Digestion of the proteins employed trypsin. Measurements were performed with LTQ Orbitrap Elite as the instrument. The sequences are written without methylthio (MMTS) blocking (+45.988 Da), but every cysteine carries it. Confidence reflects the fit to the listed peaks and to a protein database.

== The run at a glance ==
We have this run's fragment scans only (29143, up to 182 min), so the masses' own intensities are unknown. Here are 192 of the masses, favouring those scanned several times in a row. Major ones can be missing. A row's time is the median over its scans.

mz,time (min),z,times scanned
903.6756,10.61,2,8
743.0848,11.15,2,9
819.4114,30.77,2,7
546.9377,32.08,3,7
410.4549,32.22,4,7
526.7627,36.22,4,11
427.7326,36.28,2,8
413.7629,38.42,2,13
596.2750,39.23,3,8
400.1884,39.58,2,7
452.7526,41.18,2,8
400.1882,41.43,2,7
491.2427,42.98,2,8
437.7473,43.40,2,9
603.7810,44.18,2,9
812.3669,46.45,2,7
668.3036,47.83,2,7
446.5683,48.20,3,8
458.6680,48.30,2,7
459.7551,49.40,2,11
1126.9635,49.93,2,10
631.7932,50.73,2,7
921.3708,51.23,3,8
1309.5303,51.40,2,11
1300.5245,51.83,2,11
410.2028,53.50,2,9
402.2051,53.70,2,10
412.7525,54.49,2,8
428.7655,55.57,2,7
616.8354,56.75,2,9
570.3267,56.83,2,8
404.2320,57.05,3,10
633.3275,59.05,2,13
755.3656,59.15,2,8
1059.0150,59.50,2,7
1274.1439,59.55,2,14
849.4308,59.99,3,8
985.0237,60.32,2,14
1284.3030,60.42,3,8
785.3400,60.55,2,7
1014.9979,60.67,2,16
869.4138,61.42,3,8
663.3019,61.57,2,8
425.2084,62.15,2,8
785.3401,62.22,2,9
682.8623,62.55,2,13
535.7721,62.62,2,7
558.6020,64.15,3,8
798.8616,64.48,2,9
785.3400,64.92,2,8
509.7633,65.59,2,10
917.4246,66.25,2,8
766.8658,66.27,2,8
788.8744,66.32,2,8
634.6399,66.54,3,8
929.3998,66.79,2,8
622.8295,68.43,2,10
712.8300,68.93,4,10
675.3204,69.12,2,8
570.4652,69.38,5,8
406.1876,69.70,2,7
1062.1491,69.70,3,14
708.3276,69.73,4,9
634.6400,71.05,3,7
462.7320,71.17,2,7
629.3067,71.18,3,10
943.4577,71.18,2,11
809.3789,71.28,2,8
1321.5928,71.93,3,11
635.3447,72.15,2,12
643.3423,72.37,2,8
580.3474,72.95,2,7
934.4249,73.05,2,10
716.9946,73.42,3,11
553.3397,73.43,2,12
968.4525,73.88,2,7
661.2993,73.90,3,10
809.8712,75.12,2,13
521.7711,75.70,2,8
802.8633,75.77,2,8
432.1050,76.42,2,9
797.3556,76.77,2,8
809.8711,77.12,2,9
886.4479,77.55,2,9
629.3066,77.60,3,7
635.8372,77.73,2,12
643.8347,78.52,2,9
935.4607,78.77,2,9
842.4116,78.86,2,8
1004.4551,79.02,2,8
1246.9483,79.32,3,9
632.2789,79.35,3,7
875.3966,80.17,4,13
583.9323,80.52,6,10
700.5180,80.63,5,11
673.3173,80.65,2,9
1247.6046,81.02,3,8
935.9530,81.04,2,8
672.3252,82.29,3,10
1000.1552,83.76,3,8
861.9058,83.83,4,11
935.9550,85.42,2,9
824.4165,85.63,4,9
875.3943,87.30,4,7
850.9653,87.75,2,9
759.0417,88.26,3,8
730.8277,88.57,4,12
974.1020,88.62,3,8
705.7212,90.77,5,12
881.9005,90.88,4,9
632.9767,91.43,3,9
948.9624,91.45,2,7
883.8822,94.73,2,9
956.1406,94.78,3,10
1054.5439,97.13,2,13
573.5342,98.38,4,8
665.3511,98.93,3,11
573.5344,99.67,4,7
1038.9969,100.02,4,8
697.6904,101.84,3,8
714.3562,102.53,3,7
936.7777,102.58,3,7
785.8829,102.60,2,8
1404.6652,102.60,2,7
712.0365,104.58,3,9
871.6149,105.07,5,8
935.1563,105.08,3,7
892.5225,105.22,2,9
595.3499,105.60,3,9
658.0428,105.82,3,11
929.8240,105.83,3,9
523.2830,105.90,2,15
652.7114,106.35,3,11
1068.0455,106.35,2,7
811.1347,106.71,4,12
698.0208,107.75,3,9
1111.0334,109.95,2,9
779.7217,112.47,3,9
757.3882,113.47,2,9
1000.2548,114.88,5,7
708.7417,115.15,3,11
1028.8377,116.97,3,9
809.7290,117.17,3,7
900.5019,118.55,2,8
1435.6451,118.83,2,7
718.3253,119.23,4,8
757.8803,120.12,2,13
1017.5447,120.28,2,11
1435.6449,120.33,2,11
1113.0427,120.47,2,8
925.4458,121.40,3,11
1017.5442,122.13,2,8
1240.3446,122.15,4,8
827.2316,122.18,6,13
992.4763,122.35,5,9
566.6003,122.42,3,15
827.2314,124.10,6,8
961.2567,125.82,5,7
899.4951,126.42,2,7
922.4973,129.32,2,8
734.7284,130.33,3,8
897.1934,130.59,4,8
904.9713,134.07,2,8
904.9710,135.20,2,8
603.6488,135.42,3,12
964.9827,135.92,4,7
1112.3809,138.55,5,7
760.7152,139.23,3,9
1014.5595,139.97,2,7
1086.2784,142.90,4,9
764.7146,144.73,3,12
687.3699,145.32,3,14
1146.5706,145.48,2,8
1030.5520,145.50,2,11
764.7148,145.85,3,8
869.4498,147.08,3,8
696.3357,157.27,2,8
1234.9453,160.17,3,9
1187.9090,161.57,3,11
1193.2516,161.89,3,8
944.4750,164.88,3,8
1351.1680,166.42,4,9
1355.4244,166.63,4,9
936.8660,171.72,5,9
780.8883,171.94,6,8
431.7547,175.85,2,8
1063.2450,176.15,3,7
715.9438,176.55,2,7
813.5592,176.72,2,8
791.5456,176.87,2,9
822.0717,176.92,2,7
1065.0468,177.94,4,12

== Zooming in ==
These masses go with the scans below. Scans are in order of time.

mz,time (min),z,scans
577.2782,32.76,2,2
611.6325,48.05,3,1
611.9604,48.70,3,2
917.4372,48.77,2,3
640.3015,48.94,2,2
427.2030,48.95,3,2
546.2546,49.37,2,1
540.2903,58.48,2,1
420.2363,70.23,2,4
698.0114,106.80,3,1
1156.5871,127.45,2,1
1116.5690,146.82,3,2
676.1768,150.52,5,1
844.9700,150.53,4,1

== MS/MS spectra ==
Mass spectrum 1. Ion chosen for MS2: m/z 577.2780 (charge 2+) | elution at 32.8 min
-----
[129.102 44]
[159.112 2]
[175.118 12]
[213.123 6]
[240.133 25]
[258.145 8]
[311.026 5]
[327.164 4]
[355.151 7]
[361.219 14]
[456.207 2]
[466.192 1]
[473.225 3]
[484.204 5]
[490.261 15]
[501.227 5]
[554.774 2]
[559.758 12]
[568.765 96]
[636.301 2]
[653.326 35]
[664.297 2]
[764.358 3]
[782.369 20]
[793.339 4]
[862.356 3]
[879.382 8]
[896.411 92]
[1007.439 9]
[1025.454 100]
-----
Match: KENEYESVR
Confidence in the match: 99%
Ions assigned: 175.118 y1; 240.133 b2-18; 258.145 b2; 327.164 y5^2; 361.219 y3; 484.204 b4-17; 490.261 y4; 501.227 b4; 568.765 prec-17^2; 636.301 y5-17; 653.326 y5; 664.297 b5; 764.358 y6-18; 782.369 y6; 793.339 b6; 862.356 b7-18; 879.382 y7-17; 896.411 y7; 1007.439 y8-18; 1025.454 y8

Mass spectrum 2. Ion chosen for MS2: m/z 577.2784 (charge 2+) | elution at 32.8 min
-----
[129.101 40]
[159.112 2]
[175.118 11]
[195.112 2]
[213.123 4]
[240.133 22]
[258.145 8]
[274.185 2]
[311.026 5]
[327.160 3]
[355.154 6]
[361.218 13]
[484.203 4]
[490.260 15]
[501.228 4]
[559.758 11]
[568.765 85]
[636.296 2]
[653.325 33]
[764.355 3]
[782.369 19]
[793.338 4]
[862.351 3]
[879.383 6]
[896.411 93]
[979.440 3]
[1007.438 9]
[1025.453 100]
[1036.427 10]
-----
Same precursor as scan 1 and at about the same time. Shared peaks include scan 1's b6, y1, y3, y4, y5, y6, y7 and y8.
Match: KENEYESVR
Confidence in the match: 99%
Ions assigned: 175.118 y1; 240.133 b2-18; 258.145 b2; 274.185 y2; 355.154 b3-17; 361.218 y3; 484.203 b4-17; 490.260 y4; 501.228 b4; 568.765 prec-17^2; 636.296 y5-17; 653.325 y5; 764.355 y6-18; 782.369 y6; 793.338 b6; 862.351 b7-18; 879.383 y7-17; 896.411 y7; 979.440 b8; 1007.438 y8-18; 1025.453 y8

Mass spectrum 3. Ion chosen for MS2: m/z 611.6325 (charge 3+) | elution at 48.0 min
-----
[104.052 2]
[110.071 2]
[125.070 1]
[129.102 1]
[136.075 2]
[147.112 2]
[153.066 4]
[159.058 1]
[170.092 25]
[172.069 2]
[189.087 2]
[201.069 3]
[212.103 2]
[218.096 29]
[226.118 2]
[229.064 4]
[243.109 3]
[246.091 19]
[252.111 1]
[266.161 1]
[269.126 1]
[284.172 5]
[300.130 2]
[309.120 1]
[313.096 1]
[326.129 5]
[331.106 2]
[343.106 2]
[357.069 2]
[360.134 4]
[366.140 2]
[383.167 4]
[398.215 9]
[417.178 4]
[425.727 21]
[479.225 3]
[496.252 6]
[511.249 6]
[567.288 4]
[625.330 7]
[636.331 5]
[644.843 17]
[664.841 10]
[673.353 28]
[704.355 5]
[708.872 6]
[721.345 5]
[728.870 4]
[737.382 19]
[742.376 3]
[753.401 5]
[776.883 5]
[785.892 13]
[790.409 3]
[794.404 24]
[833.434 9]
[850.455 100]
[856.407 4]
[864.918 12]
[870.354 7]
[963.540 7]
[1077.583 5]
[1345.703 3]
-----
Match: NMNGAGPNNLPQNINHK
Confidence in the match: 99%
Ions assigned: 104.052 imm(M); 110.071 imm(H); 129.102 y1-18; 147.112 y1; 212.103 internal PN; 218.096 a2; 226.118 internal PQ; 229.064 b2-17; 243.109 internal QN; 246.091 b2; 252.111 internal NH; 266.161 y2-18; 269.126 internal GPN; 284.172 y2; 300.130 internal NGAG; 343.106 b3-17; 360.134 b3; 383.167 internal GPNN; 398.215 y3; 425.727 y7^2; 567.288 internal PQNIN; 636.331 y11-17^2; 644.843 y11^2; 664.841 y12-17^2; 673.353 y12^2; 708.872 y13^2; 728.870 y14-17^2; 737.382 y14^2; 753.401 y6; 785.892 y15-17^2; 794.404 y15^2; 833.434 y7-17; 850.455 y7; 870.354 b9; 963.540 y8; 1077.583 y9; 1345.703 y12

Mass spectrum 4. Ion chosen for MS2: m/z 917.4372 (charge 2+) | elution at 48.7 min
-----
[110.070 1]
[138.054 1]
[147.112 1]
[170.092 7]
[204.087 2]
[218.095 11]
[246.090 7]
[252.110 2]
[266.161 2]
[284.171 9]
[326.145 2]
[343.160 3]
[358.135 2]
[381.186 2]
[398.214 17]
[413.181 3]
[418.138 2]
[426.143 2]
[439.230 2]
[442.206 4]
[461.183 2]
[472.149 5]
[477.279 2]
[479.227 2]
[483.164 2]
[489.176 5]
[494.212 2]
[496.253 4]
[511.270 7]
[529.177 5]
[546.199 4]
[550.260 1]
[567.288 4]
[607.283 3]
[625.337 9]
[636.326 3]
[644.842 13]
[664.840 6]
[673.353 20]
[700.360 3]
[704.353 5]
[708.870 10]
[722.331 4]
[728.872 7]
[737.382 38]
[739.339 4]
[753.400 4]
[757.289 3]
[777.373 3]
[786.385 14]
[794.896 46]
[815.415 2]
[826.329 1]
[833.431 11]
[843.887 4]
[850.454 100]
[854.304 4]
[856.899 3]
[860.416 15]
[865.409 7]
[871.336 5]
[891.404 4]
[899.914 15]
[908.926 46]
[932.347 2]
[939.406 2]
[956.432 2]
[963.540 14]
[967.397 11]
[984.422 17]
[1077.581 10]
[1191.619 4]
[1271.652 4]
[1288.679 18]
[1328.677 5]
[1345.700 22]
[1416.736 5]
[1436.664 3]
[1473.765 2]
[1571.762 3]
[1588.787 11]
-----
Compared with scan 3, the neutral mass is about 0.98 Da heavier. Shared peaks include that scan's y7, y8, y9, y11^2, y12, y12^2, y13^2 and y14^2. Shifted by that mass, divided by the ion's charge: that scan's b9 to 871.336, y15^2 to 794.896.
Match: NMN[Deamidated]GAGPNNLPQNINHK
Confidence in the match: 99%
Ions assigned: 110.070 imm(H); 147.112 y1; 218.095 a2; 246.090 b2; 252.110 internal NH; 266.161 y2-18; 284.171 y2; 326.145 internal PNN; 381.186 y3-17; 398.214 y3; 418.138 b4; 439.230 internal PNNL; 461.183 a5; 472.149 b5-17; 489.176 b5; 529.177 b6-17; 546.199 b6; 567.288 internal PQNIN; 625.337 y5; 636.326 y11-17^2; 644.842 y11^2; 664.840 y12-17^2; 673.353 y12^2; 700.360 y13-17^2; 704.353 internal PQNINH; 708.870 y13^2; 728.872 y14-17^2; 737.382 y14^2; 753.400 y6; 757.289 b8; 786.385 y15-17^2; 794.896 y15^2; 833.431 y7-17; 850.454 y7; 854.304 b9-17; 860.416 y16^2; 871.336 b9; 908.926 prec-17^2; 956.432 a10; 963.540 y8; 967.397 b10-17; 984.422 b10; 1077.581 y9; 1191.619 y10; 1271.652 y11-17; 1288.679 y11; 1328.677 y12-17; 1345.700 y12; 1416.736 y13; 1436.664 b14; 1473.765 y14; 1571.762 y15-17; 1588.787 y15

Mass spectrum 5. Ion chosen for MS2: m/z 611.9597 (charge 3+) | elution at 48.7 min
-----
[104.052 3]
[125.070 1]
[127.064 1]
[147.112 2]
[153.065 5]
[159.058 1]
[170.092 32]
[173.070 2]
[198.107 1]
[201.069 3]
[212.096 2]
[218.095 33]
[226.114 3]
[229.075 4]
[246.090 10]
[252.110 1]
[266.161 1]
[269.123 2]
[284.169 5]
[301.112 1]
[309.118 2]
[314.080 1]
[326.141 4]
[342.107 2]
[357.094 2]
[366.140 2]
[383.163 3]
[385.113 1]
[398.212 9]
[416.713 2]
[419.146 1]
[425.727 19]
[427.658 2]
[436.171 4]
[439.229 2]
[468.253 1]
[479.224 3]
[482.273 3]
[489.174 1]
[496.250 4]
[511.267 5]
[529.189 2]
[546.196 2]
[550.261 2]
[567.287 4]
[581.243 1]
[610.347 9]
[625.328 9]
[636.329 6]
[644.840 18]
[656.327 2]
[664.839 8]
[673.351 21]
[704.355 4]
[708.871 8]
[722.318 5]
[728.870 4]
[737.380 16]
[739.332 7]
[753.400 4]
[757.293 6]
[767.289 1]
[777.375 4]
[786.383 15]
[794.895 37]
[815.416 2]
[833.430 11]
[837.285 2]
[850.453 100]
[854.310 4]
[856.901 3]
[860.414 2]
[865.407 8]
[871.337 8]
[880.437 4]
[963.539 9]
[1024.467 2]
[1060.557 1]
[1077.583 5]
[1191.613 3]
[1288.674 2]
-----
The same neutral mass as scan 4, at another charge and at about the same time. The peaks in common include that scan's y10, y11, y11^2, y12^2, y13^2, y14^2, y15^2 and y16^2.
Match: NMN[Deamidated]GAGPNNLPQNINHK
Confidence in the match: 99%
Ions assigned: 104.052 imm(M); 147.112 y1; 218.095 a2; 246.090 b2; 252.110 internal NH; 266.161 y2-18; 269.123 internal GPN; 284.169 y2; 301.112 internal N[Deamidated]GAG; 398.212 y3; 425.727 y7^2; 439.229 internal PNNL; 482.273 y8^2; 489.174 b5; 546.196 b6; 567.287 internal PQNIN; 636.329 y11-17^2; 644.840 y11^2; 664.839 y12-17^2; 673.351 y12^2; 708.871 y13^2; 728.870 y14-17^2; 737.380 y14^2; 753.400 y6; 757.293 b8; 786.383 y15-17^2; 794.895 y15^2; 833.430 y7-17; 850.453 y7; 854.310 b9-17; 860.414 y16^2; 871.337 b9; 963.539 y8; 1060.557 y9-17; 1077.583 y9; 1191.613 y10; 1288.674 y11

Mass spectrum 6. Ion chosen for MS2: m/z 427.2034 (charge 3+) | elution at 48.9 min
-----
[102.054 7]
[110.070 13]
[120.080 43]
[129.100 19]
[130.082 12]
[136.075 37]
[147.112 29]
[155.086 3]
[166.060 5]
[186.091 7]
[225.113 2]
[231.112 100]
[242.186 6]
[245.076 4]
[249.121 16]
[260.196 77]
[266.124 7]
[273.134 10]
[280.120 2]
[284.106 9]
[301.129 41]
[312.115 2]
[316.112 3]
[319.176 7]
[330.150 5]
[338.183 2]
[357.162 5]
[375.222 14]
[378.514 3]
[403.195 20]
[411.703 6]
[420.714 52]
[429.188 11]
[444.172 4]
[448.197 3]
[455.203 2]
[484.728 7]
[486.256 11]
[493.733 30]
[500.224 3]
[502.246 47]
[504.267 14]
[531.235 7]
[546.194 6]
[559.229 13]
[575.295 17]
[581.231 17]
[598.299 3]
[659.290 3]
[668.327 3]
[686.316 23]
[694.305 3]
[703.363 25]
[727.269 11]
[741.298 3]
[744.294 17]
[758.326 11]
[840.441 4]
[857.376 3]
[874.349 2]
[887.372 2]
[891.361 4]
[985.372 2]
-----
Match: EFYHQAEDLK
Confidence in the match: 99%
Ions assigned: 102.054 a1; 110.070 imm(H); 120.080 imm(F); 129.100 y1-18; 136.075 imm(Y); 147.112 y1; 242.186 y2-18; 245.076 internal ED; 249.121 a2; 260.196 y2; 266.124 internal HQ; 273.134 internal YH-28; 280.120 b4-18^2; 301.129 internal YH; 316.112 internal AED; 375.222 y3; 411.703 y7-18^2; 420.714 y7^2; 429.188 internal YHQ; 444.172 internal QAED; 448.197 internal FYH; 486.256 y4-18; 493.733 y8-17^2; 500.224 internal YHQA; 502.246 y8^2; 504.267 y4; 559.229 b4-18; 575.295 y5; 703.363 y6; 758.326 b6-18; 887.372 b7-18

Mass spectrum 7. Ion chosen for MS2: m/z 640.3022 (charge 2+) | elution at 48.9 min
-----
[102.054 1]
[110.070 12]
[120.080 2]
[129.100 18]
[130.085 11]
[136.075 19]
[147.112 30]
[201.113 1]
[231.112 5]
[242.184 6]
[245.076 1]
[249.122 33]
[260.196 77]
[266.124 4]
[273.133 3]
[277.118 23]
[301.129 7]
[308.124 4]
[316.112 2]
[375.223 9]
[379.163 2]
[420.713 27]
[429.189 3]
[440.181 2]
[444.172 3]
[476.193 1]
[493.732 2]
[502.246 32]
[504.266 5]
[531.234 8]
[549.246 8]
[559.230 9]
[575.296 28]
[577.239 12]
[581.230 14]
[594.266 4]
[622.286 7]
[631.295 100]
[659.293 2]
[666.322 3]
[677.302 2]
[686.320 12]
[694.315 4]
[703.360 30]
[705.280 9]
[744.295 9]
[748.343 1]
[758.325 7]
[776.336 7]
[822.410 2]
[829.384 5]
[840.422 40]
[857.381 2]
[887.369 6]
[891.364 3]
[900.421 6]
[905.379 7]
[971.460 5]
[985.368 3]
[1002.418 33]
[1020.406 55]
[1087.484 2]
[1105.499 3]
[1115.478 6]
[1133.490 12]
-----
The same neutral mass as scan 6, at another charge and at about the same time. Shared peaks include that scan's y1, y2, y3, y4, y5, y6, y7^2 and y8^2.
Match: EFYHQAEDLK
Confidence in the match: 99%
Ions assigned: 102.054 a1; 110.070 imm(H); 120.080 imm(F); 129.100 y1-18; 130.085 y1-17; 136.075 imm(Y); 147.112 y1; 242.184 y2-18; 245.076 internal ED; 249.122 a2; 260.196 y2; 266.124 internal HQ; 273.133 internal YH-28; 277.118 b2; 301.129 internal YH; 316.112 internal AED; 375.223 y3; 420.713 y7^2; 429.189 internal YHQ; 440.181 b3; 444.172 internal QAED; 493.732 y8-17^2; 502.246 y8^2; 504.266 y4; 549.246 a4; 559.230 b4-18; 575.296 y5; 577.239 b4; 631.295 prec-18^2; 703.360 y6; 748.343 a6; 758.325 b6-18; 776.336 b6; 822.410 y7-18; 840.422 y7; 887.369 b7-18; 905.379 b7; 1020.406 b8; 1105.499 a9; 1115.478 b9-18; 1133.490 b9

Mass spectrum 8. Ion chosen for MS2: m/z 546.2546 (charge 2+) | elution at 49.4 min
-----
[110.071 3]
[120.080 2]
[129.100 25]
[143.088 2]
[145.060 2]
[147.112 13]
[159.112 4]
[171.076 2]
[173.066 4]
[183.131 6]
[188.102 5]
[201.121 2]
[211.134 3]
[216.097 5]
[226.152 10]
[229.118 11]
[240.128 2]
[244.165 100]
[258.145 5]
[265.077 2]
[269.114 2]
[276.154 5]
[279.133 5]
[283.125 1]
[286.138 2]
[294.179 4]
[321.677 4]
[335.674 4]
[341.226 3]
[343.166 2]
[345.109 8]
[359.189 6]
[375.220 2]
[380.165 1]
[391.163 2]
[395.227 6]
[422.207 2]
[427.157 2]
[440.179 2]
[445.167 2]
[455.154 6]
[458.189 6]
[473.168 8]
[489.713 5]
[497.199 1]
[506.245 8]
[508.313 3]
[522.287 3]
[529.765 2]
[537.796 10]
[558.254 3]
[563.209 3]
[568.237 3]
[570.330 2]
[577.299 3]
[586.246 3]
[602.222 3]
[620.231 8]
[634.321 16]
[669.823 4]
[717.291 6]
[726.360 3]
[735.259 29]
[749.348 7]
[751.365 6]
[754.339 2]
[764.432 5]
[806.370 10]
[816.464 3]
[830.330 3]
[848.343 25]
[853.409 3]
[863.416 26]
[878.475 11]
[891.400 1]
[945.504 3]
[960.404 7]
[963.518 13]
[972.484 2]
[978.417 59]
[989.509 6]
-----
Match: LN[Deamidated]GGDGAFDPK
Confidence in the match: 99%
Ions assigned: 120.080 imm(F); 147.112 y1; 201.121 a2; 229.118 b2; 244.165 y2; 258.145 a3; 269.114 b3-17; 286.138 b3; 343.166 b4; 359.189 y3; 391.163 internal DGAF; 440.179 b5-18; 458.189 b5; 489.713 y10^2; 497.199 b6-18; 558.254 a7; 568.237 b7-18; 577.299 y5; 586.246 b7; 634.321 y6; 749.348 y7; 806.370 y8; 830.330 b9-18; 848.343 b9; 960.404 y10-18; 978.417 y10

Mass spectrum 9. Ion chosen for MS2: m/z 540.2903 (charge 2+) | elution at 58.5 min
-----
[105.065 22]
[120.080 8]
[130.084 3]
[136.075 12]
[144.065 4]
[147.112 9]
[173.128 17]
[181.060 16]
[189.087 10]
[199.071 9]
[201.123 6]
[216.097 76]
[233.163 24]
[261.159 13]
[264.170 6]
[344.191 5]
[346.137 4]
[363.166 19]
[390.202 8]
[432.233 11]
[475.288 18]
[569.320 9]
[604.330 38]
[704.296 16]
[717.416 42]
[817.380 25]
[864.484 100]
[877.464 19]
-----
Match: SQFIELQSK
Confidence in the match: 99%
Ions assigned: 120.080 imm(F); 147.112 y1; 199.071 b2-17; 216.097 b2; 233.163 internal FI-28; 261.159 internal FI; 344.191 y3-18; 346.137 b3-17; 363.166 b3; 390.202 internal FIE; 475.288 y4; 604.330 y5; 717.416 y6; 864.484 y7

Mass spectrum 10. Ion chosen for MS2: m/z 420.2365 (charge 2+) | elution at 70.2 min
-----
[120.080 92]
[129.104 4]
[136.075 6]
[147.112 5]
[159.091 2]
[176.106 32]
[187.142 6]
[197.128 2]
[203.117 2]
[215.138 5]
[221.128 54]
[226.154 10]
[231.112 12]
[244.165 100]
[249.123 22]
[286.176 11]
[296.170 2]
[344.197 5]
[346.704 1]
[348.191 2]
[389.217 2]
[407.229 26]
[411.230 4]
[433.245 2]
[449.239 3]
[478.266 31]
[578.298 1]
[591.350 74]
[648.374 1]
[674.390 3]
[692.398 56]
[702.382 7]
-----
Match: FTLAYPK
Confidence in the match: 99%
Ions assigned: 120.080 imm(F); 136.075 imm(Y); 147.112 y1; 197.128 internal TL-18; 215.138 internal TL; 221.128 a2; 226.154 y2-18; 231.112 b2-18; 244.165 y2; 249.123 b2; 286.176 internal TLA; 344.197 b3-18; 346.704 y6^2; 348.191 internal LAY; 389.217 y3-18; 407.229 y3; 411.230 prec-18^2; 433.245 b4; 449.239 internal TLAY; 478.266 y4; 578.298 b5-18; 591.350 y5; 674.390 y6-18; 692.398 y6

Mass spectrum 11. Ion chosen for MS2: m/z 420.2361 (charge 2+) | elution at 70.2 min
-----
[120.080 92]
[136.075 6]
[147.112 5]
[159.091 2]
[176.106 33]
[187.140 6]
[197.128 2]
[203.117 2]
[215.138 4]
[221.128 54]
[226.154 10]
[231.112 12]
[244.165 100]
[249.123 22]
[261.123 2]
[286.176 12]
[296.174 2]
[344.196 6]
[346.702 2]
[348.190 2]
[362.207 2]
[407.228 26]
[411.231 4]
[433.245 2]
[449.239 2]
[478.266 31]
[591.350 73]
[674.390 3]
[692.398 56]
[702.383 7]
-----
The same precursor as scan 10 and at about the same time. The peaks in common include scan 10's b4, y1, y2, y3, y4, y5, y6 and y6^2.
Match: FTLAYPK
Confidence in the match: 99%
Ions assigned: 120.080 imm(F); 136.075 imm(Y); 147.112 y1; 197.128 internal TL-18; 215.138 internal TL; 221.128 a2; 226.154 y2-18; 231.112 b2-18; 244.165 y2; 249.123 b2; 261.123 internal YP; 286.176 internal TLA; 296.174 y5^2; 344.196 b3-18; 346.702 y6^2; 348.190 internal LAY; 362.207 b3; 407.228 y3; 411.231 prec-18^2; 433.245 b4; 449.239 internal TLAY; 478.266 y4; 591.350 y5; 674.390 y6-18; 692.398 y6

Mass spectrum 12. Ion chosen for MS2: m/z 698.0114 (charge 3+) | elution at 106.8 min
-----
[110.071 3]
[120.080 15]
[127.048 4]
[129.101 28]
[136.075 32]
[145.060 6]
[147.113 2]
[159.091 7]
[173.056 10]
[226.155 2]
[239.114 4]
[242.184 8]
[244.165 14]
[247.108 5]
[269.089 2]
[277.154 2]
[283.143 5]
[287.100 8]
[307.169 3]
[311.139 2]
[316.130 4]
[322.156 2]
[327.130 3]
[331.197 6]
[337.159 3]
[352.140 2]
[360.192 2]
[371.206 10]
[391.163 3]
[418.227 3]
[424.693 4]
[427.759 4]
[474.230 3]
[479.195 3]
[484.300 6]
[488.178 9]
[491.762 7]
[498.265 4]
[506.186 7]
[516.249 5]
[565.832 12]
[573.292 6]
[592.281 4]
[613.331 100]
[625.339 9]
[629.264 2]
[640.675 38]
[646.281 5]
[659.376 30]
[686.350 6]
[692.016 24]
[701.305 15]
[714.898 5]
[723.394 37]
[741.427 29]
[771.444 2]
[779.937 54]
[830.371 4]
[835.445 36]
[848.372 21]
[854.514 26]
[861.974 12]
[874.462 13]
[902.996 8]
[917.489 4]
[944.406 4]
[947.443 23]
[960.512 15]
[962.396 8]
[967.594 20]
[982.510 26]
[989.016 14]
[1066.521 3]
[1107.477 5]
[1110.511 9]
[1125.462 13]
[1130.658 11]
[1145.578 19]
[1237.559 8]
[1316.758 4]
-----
Match: HTEWFFVYFGYSRPQK
Confidence in the match: 85%
Ions assigned: 110.071 imm(H); 120.080 imm(F); 129.101 y1-18; 136.075 imm(Y); 147.113 y1; 159.091 imm(W); 239.114 b2; 418.227 y7^2; 424.693 b6^2; 474.230 b7^2; 491.762 y8^2; 573.292 y9^2; 692.016 prec-18^3; 701.305 b5; 830.371 b6-18; 835.445 y7; 848.372 b6; 947.443 b7; 982.510 y8; 1110.511 b8; 1145.578 y9

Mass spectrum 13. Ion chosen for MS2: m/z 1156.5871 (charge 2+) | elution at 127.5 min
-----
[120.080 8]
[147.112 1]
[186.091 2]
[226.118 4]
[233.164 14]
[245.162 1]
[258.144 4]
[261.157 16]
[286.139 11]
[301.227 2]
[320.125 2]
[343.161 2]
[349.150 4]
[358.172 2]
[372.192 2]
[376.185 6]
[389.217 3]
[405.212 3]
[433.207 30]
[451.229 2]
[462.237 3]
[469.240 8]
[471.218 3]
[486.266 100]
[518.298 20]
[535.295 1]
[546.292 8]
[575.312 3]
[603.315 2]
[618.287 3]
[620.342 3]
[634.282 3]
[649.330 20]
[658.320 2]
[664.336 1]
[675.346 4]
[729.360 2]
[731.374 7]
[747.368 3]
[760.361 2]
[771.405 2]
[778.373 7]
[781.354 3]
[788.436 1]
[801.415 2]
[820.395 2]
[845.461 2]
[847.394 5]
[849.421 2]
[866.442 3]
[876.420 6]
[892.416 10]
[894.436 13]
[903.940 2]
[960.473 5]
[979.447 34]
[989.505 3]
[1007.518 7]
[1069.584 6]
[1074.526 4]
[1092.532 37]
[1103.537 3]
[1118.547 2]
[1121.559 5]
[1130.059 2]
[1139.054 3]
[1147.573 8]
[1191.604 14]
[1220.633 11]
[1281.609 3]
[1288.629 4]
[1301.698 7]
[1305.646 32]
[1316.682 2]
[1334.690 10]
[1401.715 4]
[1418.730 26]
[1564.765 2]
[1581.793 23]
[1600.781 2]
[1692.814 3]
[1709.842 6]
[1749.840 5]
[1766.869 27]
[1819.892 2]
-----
Match: FIDGIGQYLNVLSNEYPQNK
Confidence in the match: 99%
Ions assigned: 120.080 imm(F); 147.112 y1; 226.118 internal PQ; 233.164 a2; 261.157 b2; 286.139 internal IDG; 343.161 internal DGIG; 349.150 internal GQY; 358.172 b3-18; 372.192 y3-17; 376.185 b3; 389.217 y3; 405.212 a4; 433.207 b4; 462.237 internal IGQY; 469.240 y4-17; 486.266 y4; 518.298 a5; 546.292 b5; 603.315 b6; 649.330 y5; 731.374 b7; 760.361 y6-18; 778.373 y6; 866.442 a8; 876.420 b8-18; 892.416 y7; 894.436 b8; 960.473 y17-17^2; 979.447 y8; 989.505 b9-18; 1007.518 b9; 1074.526 y9-18; 1092.532 y9; 1121.559 b10; 1147.573 prec-18^2; 1191.604 y10; 1220.633 b11; 1305.646 y11; 1316.682 b12-17; 1418.730 y12; 1564.765 y13-17; 1581.793 y13; 1692.814 y14-17; 1709.842 y14; 1749.840 y15-17; 1766.869 y15

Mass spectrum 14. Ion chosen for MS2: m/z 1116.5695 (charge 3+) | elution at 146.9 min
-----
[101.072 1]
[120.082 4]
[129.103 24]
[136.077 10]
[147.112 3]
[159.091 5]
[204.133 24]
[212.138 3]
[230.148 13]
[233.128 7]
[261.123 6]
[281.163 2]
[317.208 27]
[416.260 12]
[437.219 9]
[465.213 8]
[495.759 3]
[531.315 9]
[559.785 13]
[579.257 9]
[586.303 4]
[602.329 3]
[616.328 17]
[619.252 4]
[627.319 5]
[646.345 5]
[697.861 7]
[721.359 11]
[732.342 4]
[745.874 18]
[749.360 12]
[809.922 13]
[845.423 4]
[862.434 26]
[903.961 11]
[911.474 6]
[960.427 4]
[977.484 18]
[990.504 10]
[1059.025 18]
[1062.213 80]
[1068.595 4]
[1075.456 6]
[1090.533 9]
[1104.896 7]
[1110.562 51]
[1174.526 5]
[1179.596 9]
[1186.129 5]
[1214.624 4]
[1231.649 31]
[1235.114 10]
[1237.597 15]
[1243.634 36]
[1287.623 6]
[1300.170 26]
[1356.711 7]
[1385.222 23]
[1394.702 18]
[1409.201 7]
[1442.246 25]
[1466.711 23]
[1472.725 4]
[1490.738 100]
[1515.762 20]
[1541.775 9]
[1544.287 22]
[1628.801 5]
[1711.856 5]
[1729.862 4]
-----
Match: PYGFNGLIQQIYFSTKPGVFLDSEDDVIGK
Confidence in the match: 45%
Other candidates: YPGFNGLIQQIYFSTKPGVFLDSEDDVIGK 30%
Ions assigned (top candidate): 101.072 imm(Q); 120.082 imm(F); 129.103 y1-18; 136.077 imm(Y); 147.112 y1; 204.133 y2; 212.138 internal TK-18; 230.148 internal TK; 233.128 a2; 261.123 b2; 437.219 a4; 465.213 b4; 531.315 y5; 579.257 b5; 619.252 b6-17; 646.345 y6; 732.342 b7-17; 745.874 y14^2; 749.360 b7; 809.922 y15^2; 845.423 b8-17; 862.434 b8; 903.961 y17^2; 960.427 y9-17; 977.484 y18^2; 990.504 b9; 1059.025 y19^2; 1090.533 y10; 1110.562 prec-18^3; 1179.596 y21^2; 1186.129 b21^2; 1214.624 b11-17; 1231.649 b11; 1235.114 b22-17^2; 1237.597 y11; 1243.634 b22^2; 1300.170 y23^2; 1356.711 y24^2; 1385.222 y25^2; 1394.702 b12; 1409.201 b25^2; 1442.246 y26^2; 1466.711 b26^2; 1472.725 y14-18; 1490.738 y14; 1515.762 y27^2; 1541.775 b13; 1544.287 y28^2; 1628.801 b14; 1711.856 b15-18; 1729.862 b15

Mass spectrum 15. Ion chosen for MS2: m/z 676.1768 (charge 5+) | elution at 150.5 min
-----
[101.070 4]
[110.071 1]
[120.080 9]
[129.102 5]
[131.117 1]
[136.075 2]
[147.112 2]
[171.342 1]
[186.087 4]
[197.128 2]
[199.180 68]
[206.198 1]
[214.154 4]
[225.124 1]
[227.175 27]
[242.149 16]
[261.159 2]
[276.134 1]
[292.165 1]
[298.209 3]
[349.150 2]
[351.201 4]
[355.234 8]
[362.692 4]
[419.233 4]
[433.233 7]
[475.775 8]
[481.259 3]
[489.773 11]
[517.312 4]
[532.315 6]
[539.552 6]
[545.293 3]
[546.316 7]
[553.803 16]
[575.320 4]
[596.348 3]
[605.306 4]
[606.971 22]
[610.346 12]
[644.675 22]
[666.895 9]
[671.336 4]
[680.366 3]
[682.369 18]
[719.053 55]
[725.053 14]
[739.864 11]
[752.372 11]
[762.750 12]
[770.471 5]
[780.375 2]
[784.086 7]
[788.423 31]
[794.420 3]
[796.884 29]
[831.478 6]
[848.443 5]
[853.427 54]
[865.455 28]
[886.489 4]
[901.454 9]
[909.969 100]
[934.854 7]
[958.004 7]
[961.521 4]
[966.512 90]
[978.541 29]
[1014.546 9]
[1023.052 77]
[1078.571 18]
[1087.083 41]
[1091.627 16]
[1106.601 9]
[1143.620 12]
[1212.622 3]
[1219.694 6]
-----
Match: LIANYKQFLIQLIILNHELYRWNEFGK
Confidence in the match: 99%
Ions assigned: 101.070 imm(Q); 110.071 imm(H); 120.080 imm(F); 129.102 y1-18; 136.075 imm(Y); 147.112 y1; 186.087 internal AN; 199.180 a2; 214.154 internal IQ-28; 227.175 b2; 242.149 internal IQ; 261.159 internal FL; 276.134 internal QF; 292.165 internal YK; 298.209 b3; 349.150 internal ANY; 351.201 y3; 355.234 internal LIQ; 481.259 b8-17^2; 489.773 b8^2; 517.312 internal KQFL; 546.316 b9^2; 575.320 b5; 606.971 y14^3; 644.675 y15^3; 666.895 b11^2; 671.336 y10^2; 682.369 y16^3; 725.053 y17^3; 739.864 y11^2; 762.750 y18^3; 780.375 y6; 796.884 y12^2; 831.478 b7; 853.427 y13^2; 901.454 y14-17^2; 909.969 y14^2; 934.854 y22^3; 958.004 y15-17^2; 961.521 b8-17; 966.512 y15^2; 978.541 b8; 1014.546 y16-17^2; 1023.052 y16^2; 1078.571 y17-17^2; 1087.083 y17^2; 1091.627 b9; 1143.620 y18^2; 1212.622 y9

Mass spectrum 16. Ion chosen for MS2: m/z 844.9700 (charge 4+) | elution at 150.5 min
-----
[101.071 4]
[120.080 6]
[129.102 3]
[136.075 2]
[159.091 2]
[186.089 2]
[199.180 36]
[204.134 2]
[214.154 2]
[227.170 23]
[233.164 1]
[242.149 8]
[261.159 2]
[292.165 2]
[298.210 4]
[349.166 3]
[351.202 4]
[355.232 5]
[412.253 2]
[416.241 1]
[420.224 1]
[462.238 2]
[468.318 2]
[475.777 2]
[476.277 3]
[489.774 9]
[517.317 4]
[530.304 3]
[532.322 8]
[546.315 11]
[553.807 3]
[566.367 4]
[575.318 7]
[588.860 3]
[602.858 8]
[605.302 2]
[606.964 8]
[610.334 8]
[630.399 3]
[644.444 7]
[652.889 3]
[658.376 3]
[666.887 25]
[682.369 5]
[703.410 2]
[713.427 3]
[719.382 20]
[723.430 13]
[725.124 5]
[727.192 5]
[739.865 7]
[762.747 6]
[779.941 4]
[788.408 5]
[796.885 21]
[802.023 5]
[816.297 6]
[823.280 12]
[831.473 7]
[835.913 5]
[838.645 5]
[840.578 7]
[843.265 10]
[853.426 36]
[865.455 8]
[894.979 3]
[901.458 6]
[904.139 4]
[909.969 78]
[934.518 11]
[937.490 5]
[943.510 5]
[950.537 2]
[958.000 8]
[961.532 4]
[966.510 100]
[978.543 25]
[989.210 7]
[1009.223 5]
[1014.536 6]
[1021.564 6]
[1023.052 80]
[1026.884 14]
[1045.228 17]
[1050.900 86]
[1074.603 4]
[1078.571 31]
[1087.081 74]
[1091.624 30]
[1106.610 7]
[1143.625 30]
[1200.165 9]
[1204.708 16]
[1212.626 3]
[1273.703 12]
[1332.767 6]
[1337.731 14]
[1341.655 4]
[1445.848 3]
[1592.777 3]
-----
The same neutral mass as scan 15, at another charge and at about the same time. The peaks in common include that scan's y13^2, y14^2, y15^2, y16^2, y16^3, y17^2, y18^2 and y18^3.
Match: LIANYKQFLIQLIILNHELYRWNEFGK
Confidence in the match: 99%
Ions assigned: 101.071 imm(Q); 120.080 imm(F); 129.102 y1-18; 136.075 imm(Y); 159.091 imm(W); 186.089 internal AN; 199.180 a2; 204.134 y2; 214.154 internal IQ-28; 233.164 internal FL-28; 242.149 internal IQ; 261.159 internal FL; 292.165 internal YK; 298.210 b3; 351.202 y3; 355.232 internal LIQ; 412.253 b4; 416.241 b7^2; 420.224 internal YKQ; 462.238 y4-18; 468.318 internal LIQL; 489.774 b8^2; 517.317 internal KQFL; 546.315 b9^2; 575.318 b5; 602.858 b10^2; 658.376 b11-17^2; 666.887 b11^2; 682.369 y16^3; 703.410 b6; 723.430 b12^2; 739.865 y11^2; 762.747 y18^3; 796.885 y12^2; 831.473 b7; 853.426 y13^2; 901.458 y14-17^2; 909.969 y14^2; 958.000 y15-17^2; 966.510 y15^2; 978.543 b8; 989.210 y23^3; 1014.536 y16-17^2; 1023.052 y16^2; 1050.900 y25^3; 1074.603 b9-17; 1078.571 y17-17^2; 1087.081 y17^2; 1091.624 b9; 1143.625 y18^2; 1200.165 y19^2; 1204.708 b10; 1212.626 y9; 1273.703 y20^2; 1332.767 b11; 1337.731 y21^2; 1341.655 y10; 1445.848 b12; 1592.777 y12

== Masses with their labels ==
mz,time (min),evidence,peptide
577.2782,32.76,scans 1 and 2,KENEYESVR
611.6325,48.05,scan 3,NMNGAGPNNLPQNINHK
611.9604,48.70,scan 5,NMN[Deamidated]GAGPNNLPQNINHK
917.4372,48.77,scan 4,NMN[Deamidated]GAGPNNLPQNINHK
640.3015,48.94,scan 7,EFYHQAEDLK
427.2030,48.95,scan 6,EFYHQAEDLK
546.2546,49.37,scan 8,LN[Deamidated]GGDGAFDPK
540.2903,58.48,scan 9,SQFIELQSK
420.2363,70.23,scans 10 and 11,FTLAYPK
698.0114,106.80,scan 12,HTEWFFVYFGYSRPQK
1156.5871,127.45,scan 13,FIDGIGQYLNVLSNEYPQNK
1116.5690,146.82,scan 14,PYGFNGLIQQIYFSTKPGVFLDSEDDVIGK (only a guess)
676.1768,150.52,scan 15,LIANYKQFLIQLIILNHELYRWNEFGK
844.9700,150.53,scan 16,LIANYKQFLIQLIILNHELYRWNEFGK